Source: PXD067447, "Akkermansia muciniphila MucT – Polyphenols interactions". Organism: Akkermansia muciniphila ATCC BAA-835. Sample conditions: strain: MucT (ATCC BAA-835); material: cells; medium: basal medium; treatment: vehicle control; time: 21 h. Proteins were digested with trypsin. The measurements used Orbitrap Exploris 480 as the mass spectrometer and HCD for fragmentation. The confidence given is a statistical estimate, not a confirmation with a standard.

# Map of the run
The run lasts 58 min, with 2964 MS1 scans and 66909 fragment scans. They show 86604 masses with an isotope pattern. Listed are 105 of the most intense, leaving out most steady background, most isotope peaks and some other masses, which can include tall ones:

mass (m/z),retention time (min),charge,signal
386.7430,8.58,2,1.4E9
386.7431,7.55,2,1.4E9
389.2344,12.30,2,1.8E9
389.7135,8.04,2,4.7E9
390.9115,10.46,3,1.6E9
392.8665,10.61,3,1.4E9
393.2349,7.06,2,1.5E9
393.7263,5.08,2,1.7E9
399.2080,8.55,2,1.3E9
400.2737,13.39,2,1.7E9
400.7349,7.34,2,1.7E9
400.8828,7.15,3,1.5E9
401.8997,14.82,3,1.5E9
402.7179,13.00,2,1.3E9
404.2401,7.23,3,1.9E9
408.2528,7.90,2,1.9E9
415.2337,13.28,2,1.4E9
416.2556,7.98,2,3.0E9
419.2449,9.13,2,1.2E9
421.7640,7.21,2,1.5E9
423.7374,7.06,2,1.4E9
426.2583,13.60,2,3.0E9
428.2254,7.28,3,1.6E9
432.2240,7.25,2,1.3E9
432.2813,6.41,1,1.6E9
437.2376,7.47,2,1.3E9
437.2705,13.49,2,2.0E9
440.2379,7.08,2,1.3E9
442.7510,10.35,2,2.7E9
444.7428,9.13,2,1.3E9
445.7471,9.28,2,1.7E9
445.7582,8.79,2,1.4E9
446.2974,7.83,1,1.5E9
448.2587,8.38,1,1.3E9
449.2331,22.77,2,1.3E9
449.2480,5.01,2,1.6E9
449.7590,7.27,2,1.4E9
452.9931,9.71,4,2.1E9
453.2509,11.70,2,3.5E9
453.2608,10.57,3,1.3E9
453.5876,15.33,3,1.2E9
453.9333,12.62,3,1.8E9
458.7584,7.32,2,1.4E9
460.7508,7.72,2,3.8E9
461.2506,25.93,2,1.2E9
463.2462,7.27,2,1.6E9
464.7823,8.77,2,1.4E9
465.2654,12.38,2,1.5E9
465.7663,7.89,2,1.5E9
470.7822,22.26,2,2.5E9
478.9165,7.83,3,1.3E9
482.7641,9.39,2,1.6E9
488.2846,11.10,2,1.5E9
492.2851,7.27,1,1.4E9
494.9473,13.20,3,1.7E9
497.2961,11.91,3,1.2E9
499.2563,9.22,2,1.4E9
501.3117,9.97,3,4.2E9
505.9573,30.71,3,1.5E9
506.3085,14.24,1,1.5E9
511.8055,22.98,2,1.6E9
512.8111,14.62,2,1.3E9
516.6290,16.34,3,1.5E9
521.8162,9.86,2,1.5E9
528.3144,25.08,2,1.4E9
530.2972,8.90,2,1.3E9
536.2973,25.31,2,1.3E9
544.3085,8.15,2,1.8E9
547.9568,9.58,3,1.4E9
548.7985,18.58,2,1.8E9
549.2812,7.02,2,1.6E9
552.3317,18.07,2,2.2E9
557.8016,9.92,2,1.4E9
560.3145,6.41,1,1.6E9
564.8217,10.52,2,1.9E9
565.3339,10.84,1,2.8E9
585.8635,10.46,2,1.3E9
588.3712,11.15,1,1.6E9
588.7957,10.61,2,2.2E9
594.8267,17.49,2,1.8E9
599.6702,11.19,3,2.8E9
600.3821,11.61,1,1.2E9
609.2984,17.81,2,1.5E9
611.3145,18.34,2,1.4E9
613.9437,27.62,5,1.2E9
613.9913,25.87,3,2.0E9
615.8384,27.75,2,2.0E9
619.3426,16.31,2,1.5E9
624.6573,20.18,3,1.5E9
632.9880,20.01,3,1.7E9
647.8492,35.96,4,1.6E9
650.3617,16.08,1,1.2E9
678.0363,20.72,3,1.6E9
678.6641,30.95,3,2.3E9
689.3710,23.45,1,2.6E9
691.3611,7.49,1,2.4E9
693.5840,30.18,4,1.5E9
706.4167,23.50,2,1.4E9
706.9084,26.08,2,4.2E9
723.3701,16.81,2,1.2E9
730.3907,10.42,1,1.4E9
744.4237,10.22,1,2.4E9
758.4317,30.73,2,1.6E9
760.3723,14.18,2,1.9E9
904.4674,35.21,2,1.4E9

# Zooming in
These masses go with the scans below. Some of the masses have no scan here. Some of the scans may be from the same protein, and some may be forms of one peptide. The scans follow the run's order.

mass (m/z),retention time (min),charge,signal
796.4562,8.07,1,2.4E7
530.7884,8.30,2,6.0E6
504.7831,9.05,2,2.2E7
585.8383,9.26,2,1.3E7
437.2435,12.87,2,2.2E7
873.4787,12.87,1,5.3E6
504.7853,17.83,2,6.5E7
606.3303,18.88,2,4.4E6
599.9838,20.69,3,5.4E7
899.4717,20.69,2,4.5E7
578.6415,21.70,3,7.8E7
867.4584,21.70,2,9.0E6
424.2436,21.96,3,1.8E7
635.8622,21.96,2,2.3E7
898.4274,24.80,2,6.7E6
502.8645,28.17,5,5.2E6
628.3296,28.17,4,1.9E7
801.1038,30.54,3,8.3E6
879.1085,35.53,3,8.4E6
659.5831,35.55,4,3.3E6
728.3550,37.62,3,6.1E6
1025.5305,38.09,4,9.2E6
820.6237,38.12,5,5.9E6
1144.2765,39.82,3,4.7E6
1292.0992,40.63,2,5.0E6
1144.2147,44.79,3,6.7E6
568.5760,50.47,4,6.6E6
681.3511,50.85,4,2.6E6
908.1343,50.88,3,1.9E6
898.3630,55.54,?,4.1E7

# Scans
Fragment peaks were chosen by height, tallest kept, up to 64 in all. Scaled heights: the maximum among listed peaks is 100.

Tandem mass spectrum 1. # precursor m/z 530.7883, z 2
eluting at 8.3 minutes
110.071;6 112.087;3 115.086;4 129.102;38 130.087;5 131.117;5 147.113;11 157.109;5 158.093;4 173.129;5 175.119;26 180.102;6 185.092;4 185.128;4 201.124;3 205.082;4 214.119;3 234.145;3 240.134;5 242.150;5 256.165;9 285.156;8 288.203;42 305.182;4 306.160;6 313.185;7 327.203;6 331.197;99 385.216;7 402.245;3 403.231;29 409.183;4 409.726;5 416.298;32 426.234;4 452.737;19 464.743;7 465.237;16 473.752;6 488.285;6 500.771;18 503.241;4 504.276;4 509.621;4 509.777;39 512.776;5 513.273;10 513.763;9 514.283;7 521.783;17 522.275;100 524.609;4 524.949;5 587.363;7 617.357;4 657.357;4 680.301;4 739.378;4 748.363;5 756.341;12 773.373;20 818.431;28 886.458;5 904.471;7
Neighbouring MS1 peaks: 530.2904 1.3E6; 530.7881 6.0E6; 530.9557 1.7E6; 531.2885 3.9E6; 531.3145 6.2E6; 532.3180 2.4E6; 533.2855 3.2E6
Proposed peptides:
1. RRMEAEIR [0.99]
Peak annotations:
175.12: y1
288.20: y2
488.29: y4
748.36: y6
904.47: y7
452.74: y7++
773.37: b6
886.46: b7
157.11: y1-H2O
158.09: y1-NH3
756.34: b6-NH3
521.78: parent-H2O++
522.28: parent-NH3++
112.09: imm(R-NH3)

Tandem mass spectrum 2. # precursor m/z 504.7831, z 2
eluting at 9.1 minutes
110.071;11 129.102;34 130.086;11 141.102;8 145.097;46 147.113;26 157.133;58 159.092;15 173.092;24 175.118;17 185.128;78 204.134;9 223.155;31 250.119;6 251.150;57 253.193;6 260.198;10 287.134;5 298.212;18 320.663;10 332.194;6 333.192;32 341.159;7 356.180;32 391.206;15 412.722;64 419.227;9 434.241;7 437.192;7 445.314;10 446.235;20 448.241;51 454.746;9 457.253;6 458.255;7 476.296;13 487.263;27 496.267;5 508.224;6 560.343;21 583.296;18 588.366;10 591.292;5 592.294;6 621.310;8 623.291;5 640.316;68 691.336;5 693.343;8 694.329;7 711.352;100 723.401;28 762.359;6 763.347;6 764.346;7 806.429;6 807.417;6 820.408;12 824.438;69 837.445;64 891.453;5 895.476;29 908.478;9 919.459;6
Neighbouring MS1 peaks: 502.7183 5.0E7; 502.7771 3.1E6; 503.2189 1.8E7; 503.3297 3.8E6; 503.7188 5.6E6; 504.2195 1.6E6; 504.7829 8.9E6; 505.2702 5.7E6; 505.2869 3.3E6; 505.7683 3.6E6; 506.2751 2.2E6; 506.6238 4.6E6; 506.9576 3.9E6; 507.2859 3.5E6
Proposed peptides:
1. IALAGHNGAGK [0.99]
Peak annotations:
147.11: y1
204.13: y2
332.19: y4
446.24: y5
583.30: y6
640.32: y7
320.66: y7++
711.35: y8
356.18: y8++
824.44: y9
412.72: y9++
895.48: y10
448.24: y10++
185.13: b2
298.21: b3
129.10: y1-H2O
130.09: y1-NH3
623.29: y7-NH3
694.33: y8-NH3
807.42: y9-NH3
157.13: a2
496.27: parent-NH3++
110.07: imm(H)
Likely co-fragmented peptide: TANYDGKLK, charge 2, m/z 505.27; its peaks: b2 173.09, y2 260.20, b3 287.13, y4 445.31, y5 560.34, y6 723.40, y7 837.45, y8 908.48

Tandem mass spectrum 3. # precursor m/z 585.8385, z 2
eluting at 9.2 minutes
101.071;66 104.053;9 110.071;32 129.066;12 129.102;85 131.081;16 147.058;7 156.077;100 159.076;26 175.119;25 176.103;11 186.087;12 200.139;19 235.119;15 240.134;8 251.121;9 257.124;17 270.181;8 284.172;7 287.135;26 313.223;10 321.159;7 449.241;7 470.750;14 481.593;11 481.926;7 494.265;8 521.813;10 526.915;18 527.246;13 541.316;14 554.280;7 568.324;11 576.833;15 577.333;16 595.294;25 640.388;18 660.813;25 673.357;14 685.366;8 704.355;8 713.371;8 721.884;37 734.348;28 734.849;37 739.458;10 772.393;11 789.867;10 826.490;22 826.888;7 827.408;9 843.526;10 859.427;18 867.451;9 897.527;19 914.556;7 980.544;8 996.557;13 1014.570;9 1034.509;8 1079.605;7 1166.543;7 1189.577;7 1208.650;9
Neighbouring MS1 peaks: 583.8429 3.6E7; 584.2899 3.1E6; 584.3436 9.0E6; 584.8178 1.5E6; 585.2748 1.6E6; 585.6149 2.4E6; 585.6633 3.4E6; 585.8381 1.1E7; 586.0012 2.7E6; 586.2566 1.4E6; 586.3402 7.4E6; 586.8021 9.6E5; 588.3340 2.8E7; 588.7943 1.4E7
Proposed peptides:
1. GAQASVVVQRR [0.90]
Peak annotations:
175.12: y1
914.56: y8
521.81: y9++
129.07: b2
257.12: b3
996.56: b10
541.32: y4-NH3
640.39: y5-NH3
739.46: y6-NH3
826.49: y7-NH3
897.53: y8-NH3
101.07: a2
576.83: parent-H2O++
287.14: int QAS
577.33: parent-H2O++ isotope

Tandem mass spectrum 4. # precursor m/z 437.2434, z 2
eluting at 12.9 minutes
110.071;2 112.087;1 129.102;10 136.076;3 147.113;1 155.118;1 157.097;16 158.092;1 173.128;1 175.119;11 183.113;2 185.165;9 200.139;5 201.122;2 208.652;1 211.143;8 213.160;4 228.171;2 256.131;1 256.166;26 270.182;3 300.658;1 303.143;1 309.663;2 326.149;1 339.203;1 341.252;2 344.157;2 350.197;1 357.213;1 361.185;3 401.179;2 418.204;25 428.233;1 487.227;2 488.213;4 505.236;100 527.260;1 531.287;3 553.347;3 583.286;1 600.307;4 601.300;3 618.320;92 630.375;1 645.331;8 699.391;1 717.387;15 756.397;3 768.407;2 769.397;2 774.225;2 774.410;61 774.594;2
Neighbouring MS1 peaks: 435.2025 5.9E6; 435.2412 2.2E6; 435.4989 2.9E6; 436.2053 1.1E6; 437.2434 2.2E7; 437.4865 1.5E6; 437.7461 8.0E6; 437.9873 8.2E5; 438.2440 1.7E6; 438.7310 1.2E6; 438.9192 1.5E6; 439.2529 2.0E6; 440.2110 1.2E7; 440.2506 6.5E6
Proposed peptides:
1. VGVLSGGER [0.99]
Peak annotations:
175.12: y1
361.19: y3
418.20: y4
505.24: y5
618.32: y6
309.66: y6++
717.39: y7
774.41: y8
157.10: b2
256.17: b3
158.09: y1-NH3
344.16: y3-NH3
401.18: y4-NH3
487.23: y5-H2O
488.21: y5-NH3
600.31: y6-H2O
300.66: y6-H2O++
350.20: y7-H2O++
756.40: y8-H2O
129.10: a2
228.17: a3
428.23: parent-H2O++
173.13: int LS-CO
183.11: int LS-H2O
185.17: int VL-CO
201.12: int LS
213.16: int VL
270.18: int GVL
357.21: int GVLS
112.09: imm(R-NH3)

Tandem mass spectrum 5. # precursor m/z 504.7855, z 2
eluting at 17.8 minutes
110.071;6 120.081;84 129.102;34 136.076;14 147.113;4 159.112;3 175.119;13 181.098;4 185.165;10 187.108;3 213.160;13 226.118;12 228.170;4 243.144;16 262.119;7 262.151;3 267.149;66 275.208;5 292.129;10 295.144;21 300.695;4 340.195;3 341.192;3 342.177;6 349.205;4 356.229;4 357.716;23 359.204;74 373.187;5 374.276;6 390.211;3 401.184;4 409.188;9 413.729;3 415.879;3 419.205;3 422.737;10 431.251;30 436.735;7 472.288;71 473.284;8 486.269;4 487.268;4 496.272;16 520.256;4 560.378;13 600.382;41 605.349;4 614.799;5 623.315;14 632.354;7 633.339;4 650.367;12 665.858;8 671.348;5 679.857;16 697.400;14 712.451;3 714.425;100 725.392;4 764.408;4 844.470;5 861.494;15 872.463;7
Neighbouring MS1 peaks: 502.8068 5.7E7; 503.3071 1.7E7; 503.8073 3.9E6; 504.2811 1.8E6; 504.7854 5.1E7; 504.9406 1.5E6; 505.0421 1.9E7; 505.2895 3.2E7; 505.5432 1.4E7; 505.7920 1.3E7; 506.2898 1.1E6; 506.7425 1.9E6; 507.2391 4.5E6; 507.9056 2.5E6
Proposed peptides:
1. FFNKLPSR [0.99]
Peak annotations:
175.12: y1
262.15: y2
359.20: y3
472.29: y4
600.38: y5
300.70: y5++
714.43: y6
357.72: y6++
861.49: y7
431.25: y7++
295.14: b2
409.19: b3
650.37: b5
341.19: y3-H2O
342.18: y3-NH3
697.40: y6-NH3
349.21: y6-NH3++
844.47: y7-NH3
422.74: y7-NH3++
520.26: b4-NH3
632.35: b5-H2O
633.34: b5-NH3
267.15: a2
496.27: parent-NH3++
243.14: int NK
262.12: int FN
356.23: int NKL
390.21: int FNK
120.08: imm(F)

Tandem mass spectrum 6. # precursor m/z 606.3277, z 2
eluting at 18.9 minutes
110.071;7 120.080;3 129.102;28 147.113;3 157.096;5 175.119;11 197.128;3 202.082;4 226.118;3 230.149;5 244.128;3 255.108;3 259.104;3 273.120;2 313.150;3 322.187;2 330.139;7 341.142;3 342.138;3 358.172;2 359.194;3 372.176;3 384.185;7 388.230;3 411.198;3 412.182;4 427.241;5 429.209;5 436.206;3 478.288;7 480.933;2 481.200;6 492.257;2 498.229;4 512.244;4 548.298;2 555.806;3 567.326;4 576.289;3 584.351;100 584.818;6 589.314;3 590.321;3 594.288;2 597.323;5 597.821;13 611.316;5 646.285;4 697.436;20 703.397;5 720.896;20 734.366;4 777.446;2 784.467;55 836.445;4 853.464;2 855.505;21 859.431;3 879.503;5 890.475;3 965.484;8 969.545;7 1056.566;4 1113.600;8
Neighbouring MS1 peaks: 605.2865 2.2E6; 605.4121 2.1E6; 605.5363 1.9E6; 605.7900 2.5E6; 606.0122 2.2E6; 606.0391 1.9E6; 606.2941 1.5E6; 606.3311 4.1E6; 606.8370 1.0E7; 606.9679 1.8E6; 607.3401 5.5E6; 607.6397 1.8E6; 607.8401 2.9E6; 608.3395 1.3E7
Proposed peptides:
1. TKEFIDRFR [0.90]
Peak annotations:
175.12: y1
322.19: y2
478.29: y3
853.46: y6
427.24: y6++
555.81: y8++
230.15: b2
359.19: b3
734.37: b6
890.48: b7
576.29: y4-NH3
836.45: y6-NH3
965.48: y7-NH3
597.32: parent-H2O++
597.82: parent-NH3++
120.08: imm(F)

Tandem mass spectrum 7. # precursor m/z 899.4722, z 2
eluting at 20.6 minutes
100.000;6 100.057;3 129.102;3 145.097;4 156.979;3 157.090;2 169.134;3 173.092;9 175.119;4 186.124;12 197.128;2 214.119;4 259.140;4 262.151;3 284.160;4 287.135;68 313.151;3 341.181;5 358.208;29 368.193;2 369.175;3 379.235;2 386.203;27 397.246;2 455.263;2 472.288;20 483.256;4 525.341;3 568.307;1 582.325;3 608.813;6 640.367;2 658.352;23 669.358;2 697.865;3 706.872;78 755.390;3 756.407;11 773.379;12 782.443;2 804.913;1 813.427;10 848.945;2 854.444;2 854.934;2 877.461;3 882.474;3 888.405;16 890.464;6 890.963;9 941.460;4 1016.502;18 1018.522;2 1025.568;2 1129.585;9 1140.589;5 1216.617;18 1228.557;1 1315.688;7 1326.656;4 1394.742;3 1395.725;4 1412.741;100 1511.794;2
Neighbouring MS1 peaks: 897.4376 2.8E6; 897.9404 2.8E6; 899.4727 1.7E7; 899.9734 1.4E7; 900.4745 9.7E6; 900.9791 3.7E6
Proposed peptides:
1. TANVPVSLKDDGEPISR [0.99]
Peak annotations:
175.12: y1
262.15: y2
472.29: y4
658.35: y6
773.38: y7
888.41: y8
1016.50: y9
1129.59: y10
1216.62: y11
608.81: y11++
1315.69: y12
1412.74: y13
706.87: y13++
1511.79: y14
756.41: y14++
813.43: y15++
848.95: y16++
173.09: b2
287.14: b3
386.20: b4
483.26: b5
582.33: b6
669.36: b7
782.44: b8
1025.57: b10
1140.59: b11
1326.66: b13
358.21: y3-NH3
455.26: y4-NH3
697.87: y13-H2O++
804.91: y15-NH3++
368.19: b4-H2O
369.18: b4-NH3
145.10: a2
259.14: a3
890.46: parent-H2O++
890.96: parent-NH3++
169.13: int VP-CO
186.12: int NV-CO
197.13: int VP
214.12: int NV
284.16: int PVS
397.25: int PVSL
525.34: int PVSLK
640.37: int PVSLKD

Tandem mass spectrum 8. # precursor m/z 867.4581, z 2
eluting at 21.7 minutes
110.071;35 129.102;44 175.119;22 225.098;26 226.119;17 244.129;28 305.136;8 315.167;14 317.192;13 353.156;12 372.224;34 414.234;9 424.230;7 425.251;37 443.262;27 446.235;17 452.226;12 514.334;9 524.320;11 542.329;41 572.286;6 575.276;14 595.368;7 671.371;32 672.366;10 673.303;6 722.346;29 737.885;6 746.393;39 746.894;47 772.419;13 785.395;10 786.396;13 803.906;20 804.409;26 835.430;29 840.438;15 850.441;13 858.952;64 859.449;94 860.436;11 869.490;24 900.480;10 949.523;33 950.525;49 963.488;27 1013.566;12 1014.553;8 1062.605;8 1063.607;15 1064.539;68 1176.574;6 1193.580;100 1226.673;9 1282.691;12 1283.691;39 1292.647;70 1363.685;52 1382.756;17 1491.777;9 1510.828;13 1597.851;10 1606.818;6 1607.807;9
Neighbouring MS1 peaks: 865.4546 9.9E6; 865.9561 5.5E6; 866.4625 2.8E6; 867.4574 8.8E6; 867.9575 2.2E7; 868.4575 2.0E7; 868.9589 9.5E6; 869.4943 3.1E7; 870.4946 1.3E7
Proposed peptides:
1. HSQVGYLPQEGIHIR [0.99]
Peak annotations:
175.12: y1
595.37: y5
949.52: y8
1062.61: y9
1282.69: y11
225.10: b2
353.16: b3
452.23: b4
785.40: b7
746.89: y13-NH3++
424.23: a4
858.95: parent-NH3++
315.17: int SQV
110.07: imm(H)
859.45: parent-NH3++ isotope

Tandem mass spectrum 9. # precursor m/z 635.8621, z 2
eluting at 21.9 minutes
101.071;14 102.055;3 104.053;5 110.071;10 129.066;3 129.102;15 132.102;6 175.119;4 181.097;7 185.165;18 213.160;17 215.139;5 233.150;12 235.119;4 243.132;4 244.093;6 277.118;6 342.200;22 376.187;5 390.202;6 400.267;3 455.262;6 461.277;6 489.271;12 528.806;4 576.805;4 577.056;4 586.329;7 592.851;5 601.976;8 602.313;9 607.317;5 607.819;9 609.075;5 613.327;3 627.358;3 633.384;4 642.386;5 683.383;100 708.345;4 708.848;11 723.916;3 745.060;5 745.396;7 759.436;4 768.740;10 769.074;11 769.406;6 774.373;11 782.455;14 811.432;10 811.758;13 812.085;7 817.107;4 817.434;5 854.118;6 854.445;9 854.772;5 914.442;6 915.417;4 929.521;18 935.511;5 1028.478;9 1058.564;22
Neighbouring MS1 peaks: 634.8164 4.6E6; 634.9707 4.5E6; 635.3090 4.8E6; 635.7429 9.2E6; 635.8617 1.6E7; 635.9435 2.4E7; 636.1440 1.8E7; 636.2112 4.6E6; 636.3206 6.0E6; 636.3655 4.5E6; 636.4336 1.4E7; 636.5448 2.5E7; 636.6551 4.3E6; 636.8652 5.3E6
Proposed peptides:
1. VLEFVPGEKPR [0.99]
Peak annotations:
175.12: y1
400.27: y3
586.33: y5
683.38: y6
782.46: y7
929.52: y8
1058.56: y9
213.16: b2
342.20: b3
489.27: b4
185.17: a2
461.28: a4
215.14: int LE-CO
243.13: int LE
277.12: int EF
376.19: int EFV
390.20: int LEF
102.06: imm(E)

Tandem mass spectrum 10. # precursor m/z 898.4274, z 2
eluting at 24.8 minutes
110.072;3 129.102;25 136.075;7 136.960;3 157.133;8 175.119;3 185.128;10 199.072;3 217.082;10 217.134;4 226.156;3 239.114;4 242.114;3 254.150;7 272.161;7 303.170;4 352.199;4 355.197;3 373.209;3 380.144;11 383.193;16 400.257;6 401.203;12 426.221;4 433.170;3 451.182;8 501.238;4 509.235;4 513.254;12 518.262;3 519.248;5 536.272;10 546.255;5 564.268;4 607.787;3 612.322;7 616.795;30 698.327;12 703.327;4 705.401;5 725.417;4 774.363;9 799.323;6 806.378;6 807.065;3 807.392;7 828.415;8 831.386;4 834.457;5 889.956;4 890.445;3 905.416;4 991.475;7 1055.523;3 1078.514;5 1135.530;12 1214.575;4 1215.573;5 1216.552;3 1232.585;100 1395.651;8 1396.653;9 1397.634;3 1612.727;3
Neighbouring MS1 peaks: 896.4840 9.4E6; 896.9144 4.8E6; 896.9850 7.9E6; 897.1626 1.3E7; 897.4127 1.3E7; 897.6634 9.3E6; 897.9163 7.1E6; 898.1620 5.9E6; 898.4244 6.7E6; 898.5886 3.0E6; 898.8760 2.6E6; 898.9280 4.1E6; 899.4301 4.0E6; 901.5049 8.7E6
Proposed peptides:
1. ALSEYPGSYCIVSHNR [0.99]
Peak annotations:
175.12: y1
426.22: y3
513.25: y4
612.32: y5
828.42: y7
991.48: y8
1078.51: y9
1135.53: y10
1232.59: y11
616.80: y11++
1395.65: y12
698.33: y12++
185.13: b2
272.16: b3
401.20: b4
564.27: b5
1214.58: y11-H2O
607.79: y11-H2O++
254.15: b3-H2O
383.19: b4-H2O
546.26: b5-H2O
157.13: a2
373.21: a4
536.27: a5
199.07: int SE-H2O
217.08: int SE
242.11: int PGS
380.14: int SEY
110.07: imm(H)
136.08: imm(Y)
1215.57: y11-H2O isotope
1396.65: y12 isotope

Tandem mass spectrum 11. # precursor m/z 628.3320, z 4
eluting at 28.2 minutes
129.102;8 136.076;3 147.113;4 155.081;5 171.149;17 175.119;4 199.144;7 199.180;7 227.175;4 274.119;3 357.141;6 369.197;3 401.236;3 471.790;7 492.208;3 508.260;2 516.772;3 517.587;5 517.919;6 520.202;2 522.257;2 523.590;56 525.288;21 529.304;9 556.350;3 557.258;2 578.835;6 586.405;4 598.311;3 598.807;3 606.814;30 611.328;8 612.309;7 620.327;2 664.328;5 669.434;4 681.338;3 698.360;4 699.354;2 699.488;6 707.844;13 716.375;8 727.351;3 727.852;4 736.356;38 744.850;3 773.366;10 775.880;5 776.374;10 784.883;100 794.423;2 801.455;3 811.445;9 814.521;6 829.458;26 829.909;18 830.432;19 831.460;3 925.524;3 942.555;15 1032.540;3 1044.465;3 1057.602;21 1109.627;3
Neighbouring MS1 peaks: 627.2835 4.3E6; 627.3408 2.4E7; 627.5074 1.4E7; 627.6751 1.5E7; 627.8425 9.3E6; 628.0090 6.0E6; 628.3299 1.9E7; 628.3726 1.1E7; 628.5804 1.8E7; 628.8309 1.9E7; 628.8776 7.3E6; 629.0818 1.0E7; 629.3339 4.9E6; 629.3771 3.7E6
Proposed peptides:
1. SWNKLSLIPGSDYPQIADRHGR [0.90]
Peak annotations:
175.12: y1
369.20: y3
525.29: y9++
606.81: y10++
664.33: y11++
707.84: y12++
736.36: y13++
784.88: y14++
523.59: y14+++
274.12: b2
716.38: b6
829.46: b7
942.56: b8
1032.54: y9-NH3
516.77: y9-NH3++
598.31: y10-NH3++
727.35: y13-H2O++
727.85: y13-NH3++
775.88: y14-H2O++
776.37: y14-NH3++
611.33: b5-H2O
612.31: b5-NH3
698.36: b6-H2O
699.35: b6-NH3
811.45: b7-H2O
925.52: b8-NH3
155.08: int PG
199.18: int LI-CO
227.18: int LI
357.14: int PGSD
520.20: int PGSDY
136.08: imm(Y)
598.81: y10-NH3++ isotope
Likely co-fragmented peptide: VVDGADIGRLLK, charge 2, m/z 628.37; its peaks: y1 147.11, b2 199.14, b6 557.26, y5 586.41, y6 699.49, y7 814.52, y10 1057.60, b11 1109.63

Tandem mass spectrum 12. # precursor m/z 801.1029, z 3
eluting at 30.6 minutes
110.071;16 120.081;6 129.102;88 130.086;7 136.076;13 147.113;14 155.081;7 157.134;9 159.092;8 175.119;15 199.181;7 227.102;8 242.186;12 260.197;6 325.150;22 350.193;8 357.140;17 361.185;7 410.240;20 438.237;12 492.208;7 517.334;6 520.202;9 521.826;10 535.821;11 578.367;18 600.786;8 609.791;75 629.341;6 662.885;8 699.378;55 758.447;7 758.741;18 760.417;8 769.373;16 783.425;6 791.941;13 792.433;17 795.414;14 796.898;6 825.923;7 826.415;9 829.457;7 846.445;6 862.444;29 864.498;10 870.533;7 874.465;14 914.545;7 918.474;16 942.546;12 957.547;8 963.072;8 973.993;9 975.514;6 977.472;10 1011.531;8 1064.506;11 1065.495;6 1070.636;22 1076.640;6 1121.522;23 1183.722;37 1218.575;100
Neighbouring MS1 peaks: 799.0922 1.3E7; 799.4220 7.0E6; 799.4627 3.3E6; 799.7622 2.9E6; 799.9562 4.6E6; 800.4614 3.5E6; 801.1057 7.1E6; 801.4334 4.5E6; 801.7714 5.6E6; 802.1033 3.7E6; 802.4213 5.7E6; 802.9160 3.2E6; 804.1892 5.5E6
Proposed peptides:
1. IKSWNKLSLIPGSDYPQIADR [0.99]
Peak annotations:
175.12: y1
361.19: y3
699.38: y6
350.19: y6++
862.44: y7
977.47: y8
1064.51: y9
1121.52: y10
1218.58: y11
609.79: y11++
242.19: b2
629.34: b5
957.55: b8
1070.64: b9
535.82: b9++
1183.72: b10
600.79: y11-H2O++
155.08: int PG
357.14: int PGSD
410.24: int PQIA
520.20: int PGSDY
136.08: imm(Y)
159.09: imm(W)

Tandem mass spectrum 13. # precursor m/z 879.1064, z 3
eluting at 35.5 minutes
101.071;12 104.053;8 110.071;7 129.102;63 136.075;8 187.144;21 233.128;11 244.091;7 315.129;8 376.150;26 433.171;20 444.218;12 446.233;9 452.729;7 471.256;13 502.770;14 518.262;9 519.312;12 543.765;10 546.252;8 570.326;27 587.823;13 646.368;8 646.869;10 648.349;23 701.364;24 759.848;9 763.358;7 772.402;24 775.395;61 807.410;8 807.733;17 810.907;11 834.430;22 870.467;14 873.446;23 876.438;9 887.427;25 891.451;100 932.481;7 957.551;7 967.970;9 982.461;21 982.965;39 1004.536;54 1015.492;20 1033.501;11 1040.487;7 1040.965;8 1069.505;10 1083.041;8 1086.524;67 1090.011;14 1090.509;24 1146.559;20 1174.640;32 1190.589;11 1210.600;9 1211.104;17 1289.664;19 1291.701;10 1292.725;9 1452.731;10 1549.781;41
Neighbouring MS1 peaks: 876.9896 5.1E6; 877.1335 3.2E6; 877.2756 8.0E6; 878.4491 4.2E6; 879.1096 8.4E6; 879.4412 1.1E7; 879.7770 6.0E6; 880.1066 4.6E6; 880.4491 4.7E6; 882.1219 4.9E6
Proposed peptides:
1. KQDVVMADQAPYDGLLGWECIRK [0.99]
Peak annotations:
519.31: y4
648.35: y5
834.43: y6
891.45: y7
446.23: y7++
1004.54: y8
502.77: y8++
1174.64: y10
587.82: y10++
1289.66: y11
1452.73: y12
1549.78: y13
775.40: y13++
810.91: y14++
967.97: y17++
1033.50: y18++
471.26: b4
570.33: b5
701.36: b6
772.40: b7
887.43: b8
444.22: b8++
1015.49: b9
1086.52: b10
543.77: b10++
759.85: b14++
129.10: y1-H2O
1069.51: b10-NH3
244.09: int QD
315.13: int ADQ
376.15: int PYD
433.17: int PYDG
546.25: int PYDGL
101.07: imm(Q)
104.05: imm(M)
136.08: imm(Y)

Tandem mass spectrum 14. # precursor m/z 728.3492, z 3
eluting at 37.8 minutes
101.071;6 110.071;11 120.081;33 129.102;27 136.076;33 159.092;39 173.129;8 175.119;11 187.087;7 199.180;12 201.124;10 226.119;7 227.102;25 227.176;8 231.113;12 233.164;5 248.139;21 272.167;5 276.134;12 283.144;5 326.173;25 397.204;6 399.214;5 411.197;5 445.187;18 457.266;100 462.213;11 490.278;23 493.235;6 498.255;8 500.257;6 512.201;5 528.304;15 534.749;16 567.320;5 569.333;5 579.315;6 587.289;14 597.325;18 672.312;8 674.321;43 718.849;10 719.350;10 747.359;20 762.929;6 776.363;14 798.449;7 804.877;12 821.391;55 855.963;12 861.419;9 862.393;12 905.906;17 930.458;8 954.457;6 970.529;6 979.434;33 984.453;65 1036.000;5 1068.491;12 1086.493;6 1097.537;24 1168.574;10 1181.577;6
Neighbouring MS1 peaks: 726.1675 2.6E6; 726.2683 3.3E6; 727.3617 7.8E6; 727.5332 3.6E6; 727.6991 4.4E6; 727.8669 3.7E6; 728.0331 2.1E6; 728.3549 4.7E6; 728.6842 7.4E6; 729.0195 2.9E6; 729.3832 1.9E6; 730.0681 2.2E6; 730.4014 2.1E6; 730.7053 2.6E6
Proposed peptides:
1. QFWLDGPGNALYFSSTSHR [0.99]
Peak annotations:
175.12: y1
399.21: y3
500.26: y4
587.29: y5
674.32: y6
821.39: y7
411.20: y7++
984.45: y8
1097.54: y9
1168.57: y10
718.85: y13++
804.88: y15++
861.42: y16++
954.46: y17++
276.13: b2
462.21: b3
1086.49: b10
445.19: b3-NH3
672.31: b5-H2O
1068.49: b10-H2O
1181.58: b11-H2O
101.07: a1
248.14: a2
110.07: imm(H)
120.08: imm(F)
136.08: imm(Y)
159.09: imm(W)
719.35: y13++ isotope

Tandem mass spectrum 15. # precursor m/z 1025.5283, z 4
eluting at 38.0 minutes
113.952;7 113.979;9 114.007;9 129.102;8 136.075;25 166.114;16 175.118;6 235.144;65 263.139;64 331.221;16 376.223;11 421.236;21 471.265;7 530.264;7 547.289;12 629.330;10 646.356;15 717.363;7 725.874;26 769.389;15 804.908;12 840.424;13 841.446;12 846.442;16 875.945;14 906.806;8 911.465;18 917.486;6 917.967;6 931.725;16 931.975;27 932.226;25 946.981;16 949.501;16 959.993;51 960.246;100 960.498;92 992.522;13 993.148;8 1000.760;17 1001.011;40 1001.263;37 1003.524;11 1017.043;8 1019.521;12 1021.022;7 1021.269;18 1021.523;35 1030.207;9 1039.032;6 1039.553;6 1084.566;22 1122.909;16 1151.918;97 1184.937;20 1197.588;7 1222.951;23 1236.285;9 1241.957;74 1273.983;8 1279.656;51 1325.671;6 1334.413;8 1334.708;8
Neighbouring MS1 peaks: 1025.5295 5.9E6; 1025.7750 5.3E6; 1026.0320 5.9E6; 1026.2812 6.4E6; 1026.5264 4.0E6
Proposed peptides:
1. VYLGNVSDYLEKVEREQALAAAAASPPSGAAEPGAGLDRR [0.99]
Peak annotations:
175.12: y1
331.22: y2
166.11: y2++
421.24: y8++
725.87: y15++
769.39: y16++
804.91: y17++
840.42: y18++
875.95: y19++
911.47: y20++
946.98: y21++
1003.52: y22++
1039.03: y23++
906.81: y28+++
949.50: y29+++
992.52: y30+++
1030.21: y31+++
1084.57: y32+++
1122.91: y33+++
1151.92: y34+++
1184.94: y35+++
1222.95: y36+++
1241.96: y37+++
931.73: y37++++
1279.66: y38+++
959.99: y38++++
1000.76: y39++++
263.14: b2
376.22: b3
547.29: b5
646.36: b6
717.36: y15-NH3++
530.26: b5-NH3
629.33: b6-NH3
235.14: a2
1021.02: parent-H2O++++
1021.27: parent-NH3++++
136.08: imm(Y)
931.98: y37++++ isotope
932.23: y37++++ 2nd isotope
960.25: y38++++ isotope
960.50: y38++++ 2nd isotope
1001.01: y39++++ isotope
1001.26: y39++++ 2nd isotope
1021.52: parent-NH3++++ isotope

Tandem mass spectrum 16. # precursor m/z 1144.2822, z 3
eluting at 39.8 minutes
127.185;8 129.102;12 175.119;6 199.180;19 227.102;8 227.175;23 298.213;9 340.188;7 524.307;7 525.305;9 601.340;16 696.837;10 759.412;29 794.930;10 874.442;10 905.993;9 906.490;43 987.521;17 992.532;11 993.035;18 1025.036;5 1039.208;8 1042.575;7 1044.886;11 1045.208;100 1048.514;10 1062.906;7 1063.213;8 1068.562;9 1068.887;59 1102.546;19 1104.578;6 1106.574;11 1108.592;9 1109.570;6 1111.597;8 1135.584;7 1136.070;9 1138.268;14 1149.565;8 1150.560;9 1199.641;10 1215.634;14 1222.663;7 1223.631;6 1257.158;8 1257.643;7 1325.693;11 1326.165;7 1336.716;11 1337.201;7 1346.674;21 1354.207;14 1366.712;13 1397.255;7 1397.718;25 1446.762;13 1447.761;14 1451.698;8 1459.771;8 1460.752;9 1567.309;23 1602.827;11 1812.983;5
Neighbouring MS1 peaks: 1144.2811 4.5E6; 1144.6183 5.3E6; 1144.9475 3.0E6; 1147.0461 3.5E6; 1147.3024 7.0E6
Proposed peptides: no peptide assigned

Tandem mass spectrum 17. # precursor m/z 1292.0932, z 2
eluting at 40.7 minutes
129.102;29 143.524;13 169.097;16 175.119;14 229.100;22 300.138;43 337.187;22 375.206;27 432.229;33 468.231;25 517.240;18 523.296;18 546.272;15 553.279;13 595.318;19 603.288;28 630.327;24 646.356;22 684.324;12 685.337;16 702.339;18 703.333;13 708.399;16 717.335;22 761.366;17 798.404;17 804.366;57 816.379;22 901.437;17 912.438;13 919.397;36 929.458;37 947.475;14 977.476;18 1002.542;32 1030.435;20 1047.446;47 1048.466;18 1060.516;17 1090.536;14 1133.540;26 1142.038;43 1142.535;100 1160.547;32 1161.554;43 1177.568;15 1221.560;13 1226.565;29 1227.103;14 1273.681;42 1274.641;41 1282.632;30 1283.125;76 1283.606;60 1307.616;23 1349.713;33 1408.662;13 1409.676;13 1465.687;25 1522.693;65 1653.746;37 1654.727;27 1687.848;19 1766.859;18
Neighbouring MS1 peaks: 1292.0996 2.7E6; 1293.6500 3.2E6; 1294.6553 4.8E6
Proposed peptides:
1. MPAPASFNLMGGTFIQDSNGNGPMK as its M+1 isotope [0.99]
Peak annotations:
375.21: y3
432.23: y4
546.27: y5
603.29: y6
717.34: y7
804.37: y8
919.40: y9
1047.45: y10
1160.55: y11
1307.62: y12
1408.66: y13
1465.69: y14
1522.69: y15
1653.75: y16
1142.04: y22++
1177.57: y23++
229.10: b2
300.14: b3
468.23: b5
702.34: b7
816.38: b8
929.46: b9
1060.52: b10
129.10: y1-H2O
1030.44: y10-NH3
1142.54: y11-H2O
684.32: b7-H2O
912.44: b9-NH3
169.10: int PA
337.19: int PAPA
517.24: int PASFN
630.33: int PASFNL
1161.55: y11 isotope
1409.68: y13 isotope

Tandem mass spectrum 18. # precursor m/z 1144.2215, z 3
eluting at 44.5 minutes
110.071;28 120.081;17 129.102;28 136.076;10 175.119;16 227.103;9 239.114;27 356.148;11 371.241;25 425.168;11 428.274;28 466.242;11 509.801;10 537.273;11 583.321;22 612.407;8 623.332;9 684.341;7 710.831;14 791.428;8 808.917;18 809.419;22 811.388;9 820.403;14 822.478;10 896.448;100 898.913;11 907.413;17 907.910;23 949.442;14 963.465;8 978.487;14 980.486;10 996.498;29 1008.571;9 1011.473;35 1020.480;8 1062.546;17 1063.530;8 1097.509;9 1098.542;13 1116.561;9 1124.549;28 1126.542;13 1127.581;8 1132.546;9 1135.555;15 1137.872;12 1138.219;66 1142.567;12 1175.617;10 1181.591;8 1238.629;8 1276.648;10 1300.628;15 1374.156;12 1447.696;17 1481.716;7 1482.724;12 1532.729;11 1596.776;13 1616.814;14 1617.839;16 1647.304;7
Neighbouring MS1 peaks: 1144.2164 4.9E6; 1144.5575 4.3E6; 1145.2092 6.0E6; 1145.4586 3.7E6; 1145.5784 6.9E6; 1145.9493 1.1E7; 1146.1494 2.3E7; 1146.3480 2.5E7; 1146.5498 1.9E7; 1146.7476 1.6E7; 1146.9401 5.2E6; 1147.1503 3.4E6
Proposed peptides:
1. HTQVAFFSQTHADDLDPDKTILECVEAAATR as its M+1 isotope [0.60]
2. HTQVAFFSQ(deam)THADDLDPDKTILECVEAAATR [0.25]
3. something unlisted [0.15]
Deamidation and a 13C precursor both add about 1 Da.
Peak annotations for the first candidate:
175.12: y1
820.40: y8
949.44: y9
1062.55: y10
1175.62: y11
1276.65: y12
1616.81: y15
808.92: y15++
980.49: y18++
1482.72: y27++
239.11: b2
466.24: b4
537.27: b5
684.34: b6
907.41: b16++
898.91: b16-NH3++
1137.87: parent-H2O+++
1138.22: parent-NH3+++
110.07: imm(H)
120.08: imm(F)
809.42: y15++ isotope
907.91: b16++ isotope

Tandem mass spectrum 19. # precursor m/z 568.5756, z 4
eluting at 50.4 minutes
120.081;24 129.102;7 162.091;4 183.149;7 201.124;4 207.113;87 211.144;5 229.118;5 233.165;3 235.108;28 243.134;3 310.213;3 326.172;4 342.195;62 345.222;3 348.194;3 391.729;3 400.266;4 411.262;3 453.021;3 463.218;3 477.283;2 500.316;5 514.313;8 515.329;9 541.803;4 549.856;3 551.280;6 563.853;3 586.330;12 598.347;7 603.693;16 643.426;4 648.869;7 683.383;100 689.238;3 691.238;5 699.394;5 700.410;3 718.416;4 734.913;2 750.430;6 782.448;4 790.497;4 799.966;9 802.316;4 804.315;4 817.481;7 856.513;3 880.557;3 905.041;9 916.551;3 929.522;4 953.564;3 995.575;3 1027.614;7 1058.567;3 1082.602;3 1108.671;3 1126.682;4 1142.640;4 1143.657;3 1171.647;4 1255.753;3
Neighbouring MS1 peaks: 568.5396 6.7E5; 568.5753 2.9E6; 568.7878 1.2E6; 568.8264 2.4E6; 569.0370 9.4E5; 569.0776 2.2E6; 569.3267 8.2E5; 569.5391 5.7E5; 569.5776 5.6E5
Relative to scan 9, the neutral mass is about 1000.56 Da heavier. The peaks in common include scan 9's y3, y5, y6, y7, y8 and y9.
Proposed peptides:
1. SFLDPIVTKVLEFVPGEKPR [0.99]
Peak annotations:
400.27: y3
586.33: y5
683.38: y6
342.20: y6++
782.45: y7
391.73: y7++
929.52: y8
1058.57: y9
1171.65: y10
750.43: y13++
799.97: y14++
856.51: y15++
905.04: y16++
603.69: y16+++
235.11: b2
348.19: b3
463.22: b4
207.11: a2
183.15: int PI-CO
201.12: int VT
211.14: int PI
229.12: int LD
243.13: int LE
310.21: int PIV
326.17: int LDP
411.26: int PIVT
120.08: imm(F)

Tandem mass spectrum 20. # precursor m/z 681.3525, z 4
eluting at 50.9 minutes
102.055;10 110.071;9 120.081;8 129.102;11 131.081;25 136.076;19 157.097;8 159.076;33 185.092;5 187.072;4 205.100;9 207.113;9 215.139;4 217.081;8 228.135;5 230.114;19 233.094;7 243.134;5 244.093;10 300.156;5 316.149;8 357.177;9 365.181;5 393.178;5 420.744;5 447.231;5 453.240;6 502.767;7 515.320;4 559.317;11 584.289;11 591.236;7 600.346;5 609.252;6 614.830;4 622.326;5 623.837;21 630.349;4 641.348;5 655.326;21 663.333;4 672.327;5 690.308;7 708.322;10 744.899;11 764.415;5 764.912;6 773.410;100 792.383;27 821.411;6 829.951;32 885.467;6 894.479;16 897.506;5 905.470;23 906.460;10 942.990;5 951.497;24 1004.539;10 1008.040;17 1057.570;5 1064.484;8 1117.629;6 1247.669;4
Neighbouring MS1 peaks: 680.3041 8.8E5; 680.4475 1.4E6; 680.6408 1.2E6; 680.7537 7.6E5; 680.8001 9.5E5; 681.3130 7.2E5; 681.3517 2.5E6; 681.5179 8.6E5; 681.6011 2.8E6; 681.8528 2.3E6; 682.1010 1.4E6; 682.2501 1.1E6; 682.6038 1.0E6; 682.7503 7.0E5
Proposed peptides:
1. SAAYSEVLNEIGELELVLHAHNSAR [0.99]
Peak annotations:
447.23: y4
584.29: y5
655.33: y6
792.38: y7
905.47: y8
453.24: y8++
1004.54: y9
502.77: y9++
1117.63: y10
559.32: y10++
623.84: y11++
744.90: y13++
773.41: y14++
829.95: y15++
894.48: y16++
951.50: y17++
1008.04: y18++
1057.57: y19++
159.08: b2
230.11: b3
393.18: b4
609.25: b6
708.32: b7
821.41: b8
1064.48: b10
614.83: y11-H2O++
885.47: y16-H2O++
942.99: y17-NH3++
591.24: b6-H2O
690.31: b7-H2O
131.08: a2
365.18: a4
187.07: int GE
215.14: int EI-CO
217.08: int SE
228.14: int LN
243.13: int EI
244.09: int NE
300.16: int EIG
316.15: int SEV
357.18: int LNE
102.06: imm(E)
110.07: imm(H)
136.08: imm(Y)

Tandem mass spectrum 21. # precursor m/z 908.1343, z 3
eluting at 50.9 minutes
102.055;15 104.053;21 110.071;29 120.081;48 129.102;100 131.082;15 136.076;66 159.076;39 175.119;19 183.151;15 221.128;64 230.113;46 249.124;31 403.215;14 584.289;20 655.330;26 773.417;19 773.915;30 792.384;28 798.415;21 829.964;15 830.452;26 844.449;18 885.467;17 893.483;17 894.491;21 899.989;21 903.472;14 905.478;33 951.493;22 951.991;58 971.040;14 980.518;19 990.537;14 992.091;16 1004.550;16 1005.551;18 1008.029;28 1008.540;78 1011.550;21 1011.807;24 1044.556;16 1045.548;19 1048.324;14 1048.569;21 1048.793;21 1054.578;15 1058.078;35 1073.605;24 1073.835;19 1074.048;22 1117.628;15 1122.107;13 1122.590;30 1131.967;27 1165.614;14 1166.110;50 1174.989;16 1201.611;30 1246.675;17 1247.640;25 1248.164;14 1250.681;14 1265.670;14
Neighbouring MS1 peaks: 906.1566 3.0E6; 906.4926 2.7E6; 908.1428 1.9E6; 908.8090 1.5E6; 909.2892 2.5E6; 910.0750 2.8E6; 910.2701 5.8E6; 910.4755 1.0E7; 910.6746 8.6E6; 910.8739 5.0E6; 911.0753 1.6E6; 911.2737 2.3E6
Same neutral mass as scan 20, in a different charge state and at about the same time. Recurring here: that scan's y8, y9, y10, y14++, y15++, y16++, y17++ and y18++.
Proposed peptides:
1. SAAYSEVLNEIGELELVLHAHNSAR [0.99]
Peak annotations:
175.12: y1
584.29: y5
655.33: y6
792.38: y7
905.48: y8
1004.55: y9
1117.63: y10
1246.68: y11
773.42: y14++
829.96: y15++
894.49: y16++
951.49: y17++
1008.03: y18++
1122.11: y20++
1165.61: y21++
159.08: b2
230.11: b3
885.47: y16-H2O++
1048.57: y19-H2O++
131.08: a2
102.06: imm(E)
110.07: imm(H)
136.08: imm(Y)
773.92: y14++ isotope
1005.55: y9 isotope

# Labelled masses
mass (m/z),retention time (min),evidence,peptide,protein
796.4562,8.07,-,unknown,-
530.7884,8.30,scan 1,RRMEAEIR,ABC transporter related (B2UQW8)
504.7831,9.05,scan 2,IALAGHNGAGK,ABC transporter related (B2UQW8)
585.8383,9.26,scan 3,GAQASVVVQRR,PDZ domain-containing protein (B2ULS0)
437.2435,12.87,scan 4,VGVLSGGER,ABC transporter related (B2UQW8)
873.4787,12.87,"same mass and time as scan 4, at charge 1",VGVLSGGER,ABC transporter related (B2UQW8)
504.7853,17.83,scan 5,FFNKLPSR,PDZ domain-containing protein (B2ULS0)
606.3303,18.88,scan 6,TKEFIDRFR,ABC transporter related (B2UQW8)
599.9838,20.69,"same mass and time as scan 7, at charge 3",TANVPVSLKDDGEPISR,PDZ domain-containing protein (B2ULS0)
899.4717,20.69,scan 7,TANVPVSLKDDGEPISR,PDZ domain-containing protein (B2ULS0)
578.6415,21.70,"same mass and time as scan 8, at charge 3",HSQVGYLPQEGIHIR,ABC transporter related (B2UQW8)
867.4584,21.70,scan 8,HSQVGYLPQEGIHIR,ABC transporter related (B2UQW8)
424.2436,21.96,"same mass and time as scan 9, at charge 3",VLEFVPGEKPR,ABC transporter related (B2UQW8)
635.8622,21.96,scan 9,VLEFVPGEKPR,ABC transporter related (B2UQW8)
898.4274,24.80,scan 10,ALSEYPGSYCIVSHNR,ABC transporter related (B2UQW8)
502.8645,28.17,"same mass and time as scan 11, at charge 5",SWNKLSLIPGSDYPQIADRHGR,PDZ domain-containing protein (B2ULS0)
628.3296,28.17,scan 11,SWNKLSLIPGSDYPQIADRHGR,PDZ domain-containing protein (B2ULS0)
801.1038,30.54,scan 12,IKSWNKLSLIPGSDYPQIADR,PDZ domain-containing protein (B2ULS0)
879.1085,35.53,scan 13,KQDVVMADQAPYDGLLGWECIRK,PDZ domain-containing protein (B2ULS0)
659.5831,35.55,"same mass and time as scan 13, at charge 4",KQDVVMADQAPYDGLLGWECIRK,PDZ domain-containing protein (B2ULS0)
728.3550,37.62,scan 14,QFWLDGPGNALYFSSTSHR,PDZ domain-containing protein (B2ULS0)
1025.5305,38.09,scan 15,VYLGNVSDYLEKVEREQALAAAAASPPSGAAEPGAGLDRR,ABC transporter related (B2UQW8)
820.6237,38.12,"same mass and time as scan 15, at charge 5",VYLGNVSDYLEKVEREQALAAAAASPPSGAAEPGAGLDRR,ABC transporter related (B2UQW8)
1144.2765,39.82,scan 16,unknown,-
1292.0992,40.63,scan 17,MPAPASFNLMGGTFIQDSNGNGPMK as its M+1 isotope,PDZ domain-containing protein (B2ULS0)
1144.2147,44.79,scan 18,HTQVAFFSQTHADDLDPDKTILECVEAAATR as its M+1 isotope (uncertain),ABC transporter related (B2UQW8)
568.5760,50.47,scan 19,SFLDPIVTKVLEFVPGEKPR,ABC transporter related (B2UQW8)
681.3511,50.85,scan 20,SAAYSEVLNEIGELELVLHAHNSAR,ABC transporter related (B2UQW8)
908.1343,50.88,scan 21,SAAYSEVLNEIGELELVLHAHNSAR,ABC transporter related (B2UQW8)
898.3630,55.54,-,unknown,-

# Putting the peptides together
- Scans 1, 2, 4, 6, 8, 9, 10, 15, 18, 19, 20 and 21: 11 peptides of ABC transporter related (Amuc_1027, B2UQW8). These scans cover residues 31-41, 64-78, 114-138, 273-281, 388-418, 442-450, 486-561 and 564-571 of its 664 residues.
- Scans 3, 5, 7, 11, 12, 13, 14 and 17: 8 peptides of PDZ domain-containing protein (Amuc_0119, B2ULS0). These scans cover residues 86-125, 139-170, 266-309 and 351-361 of its 439 residues.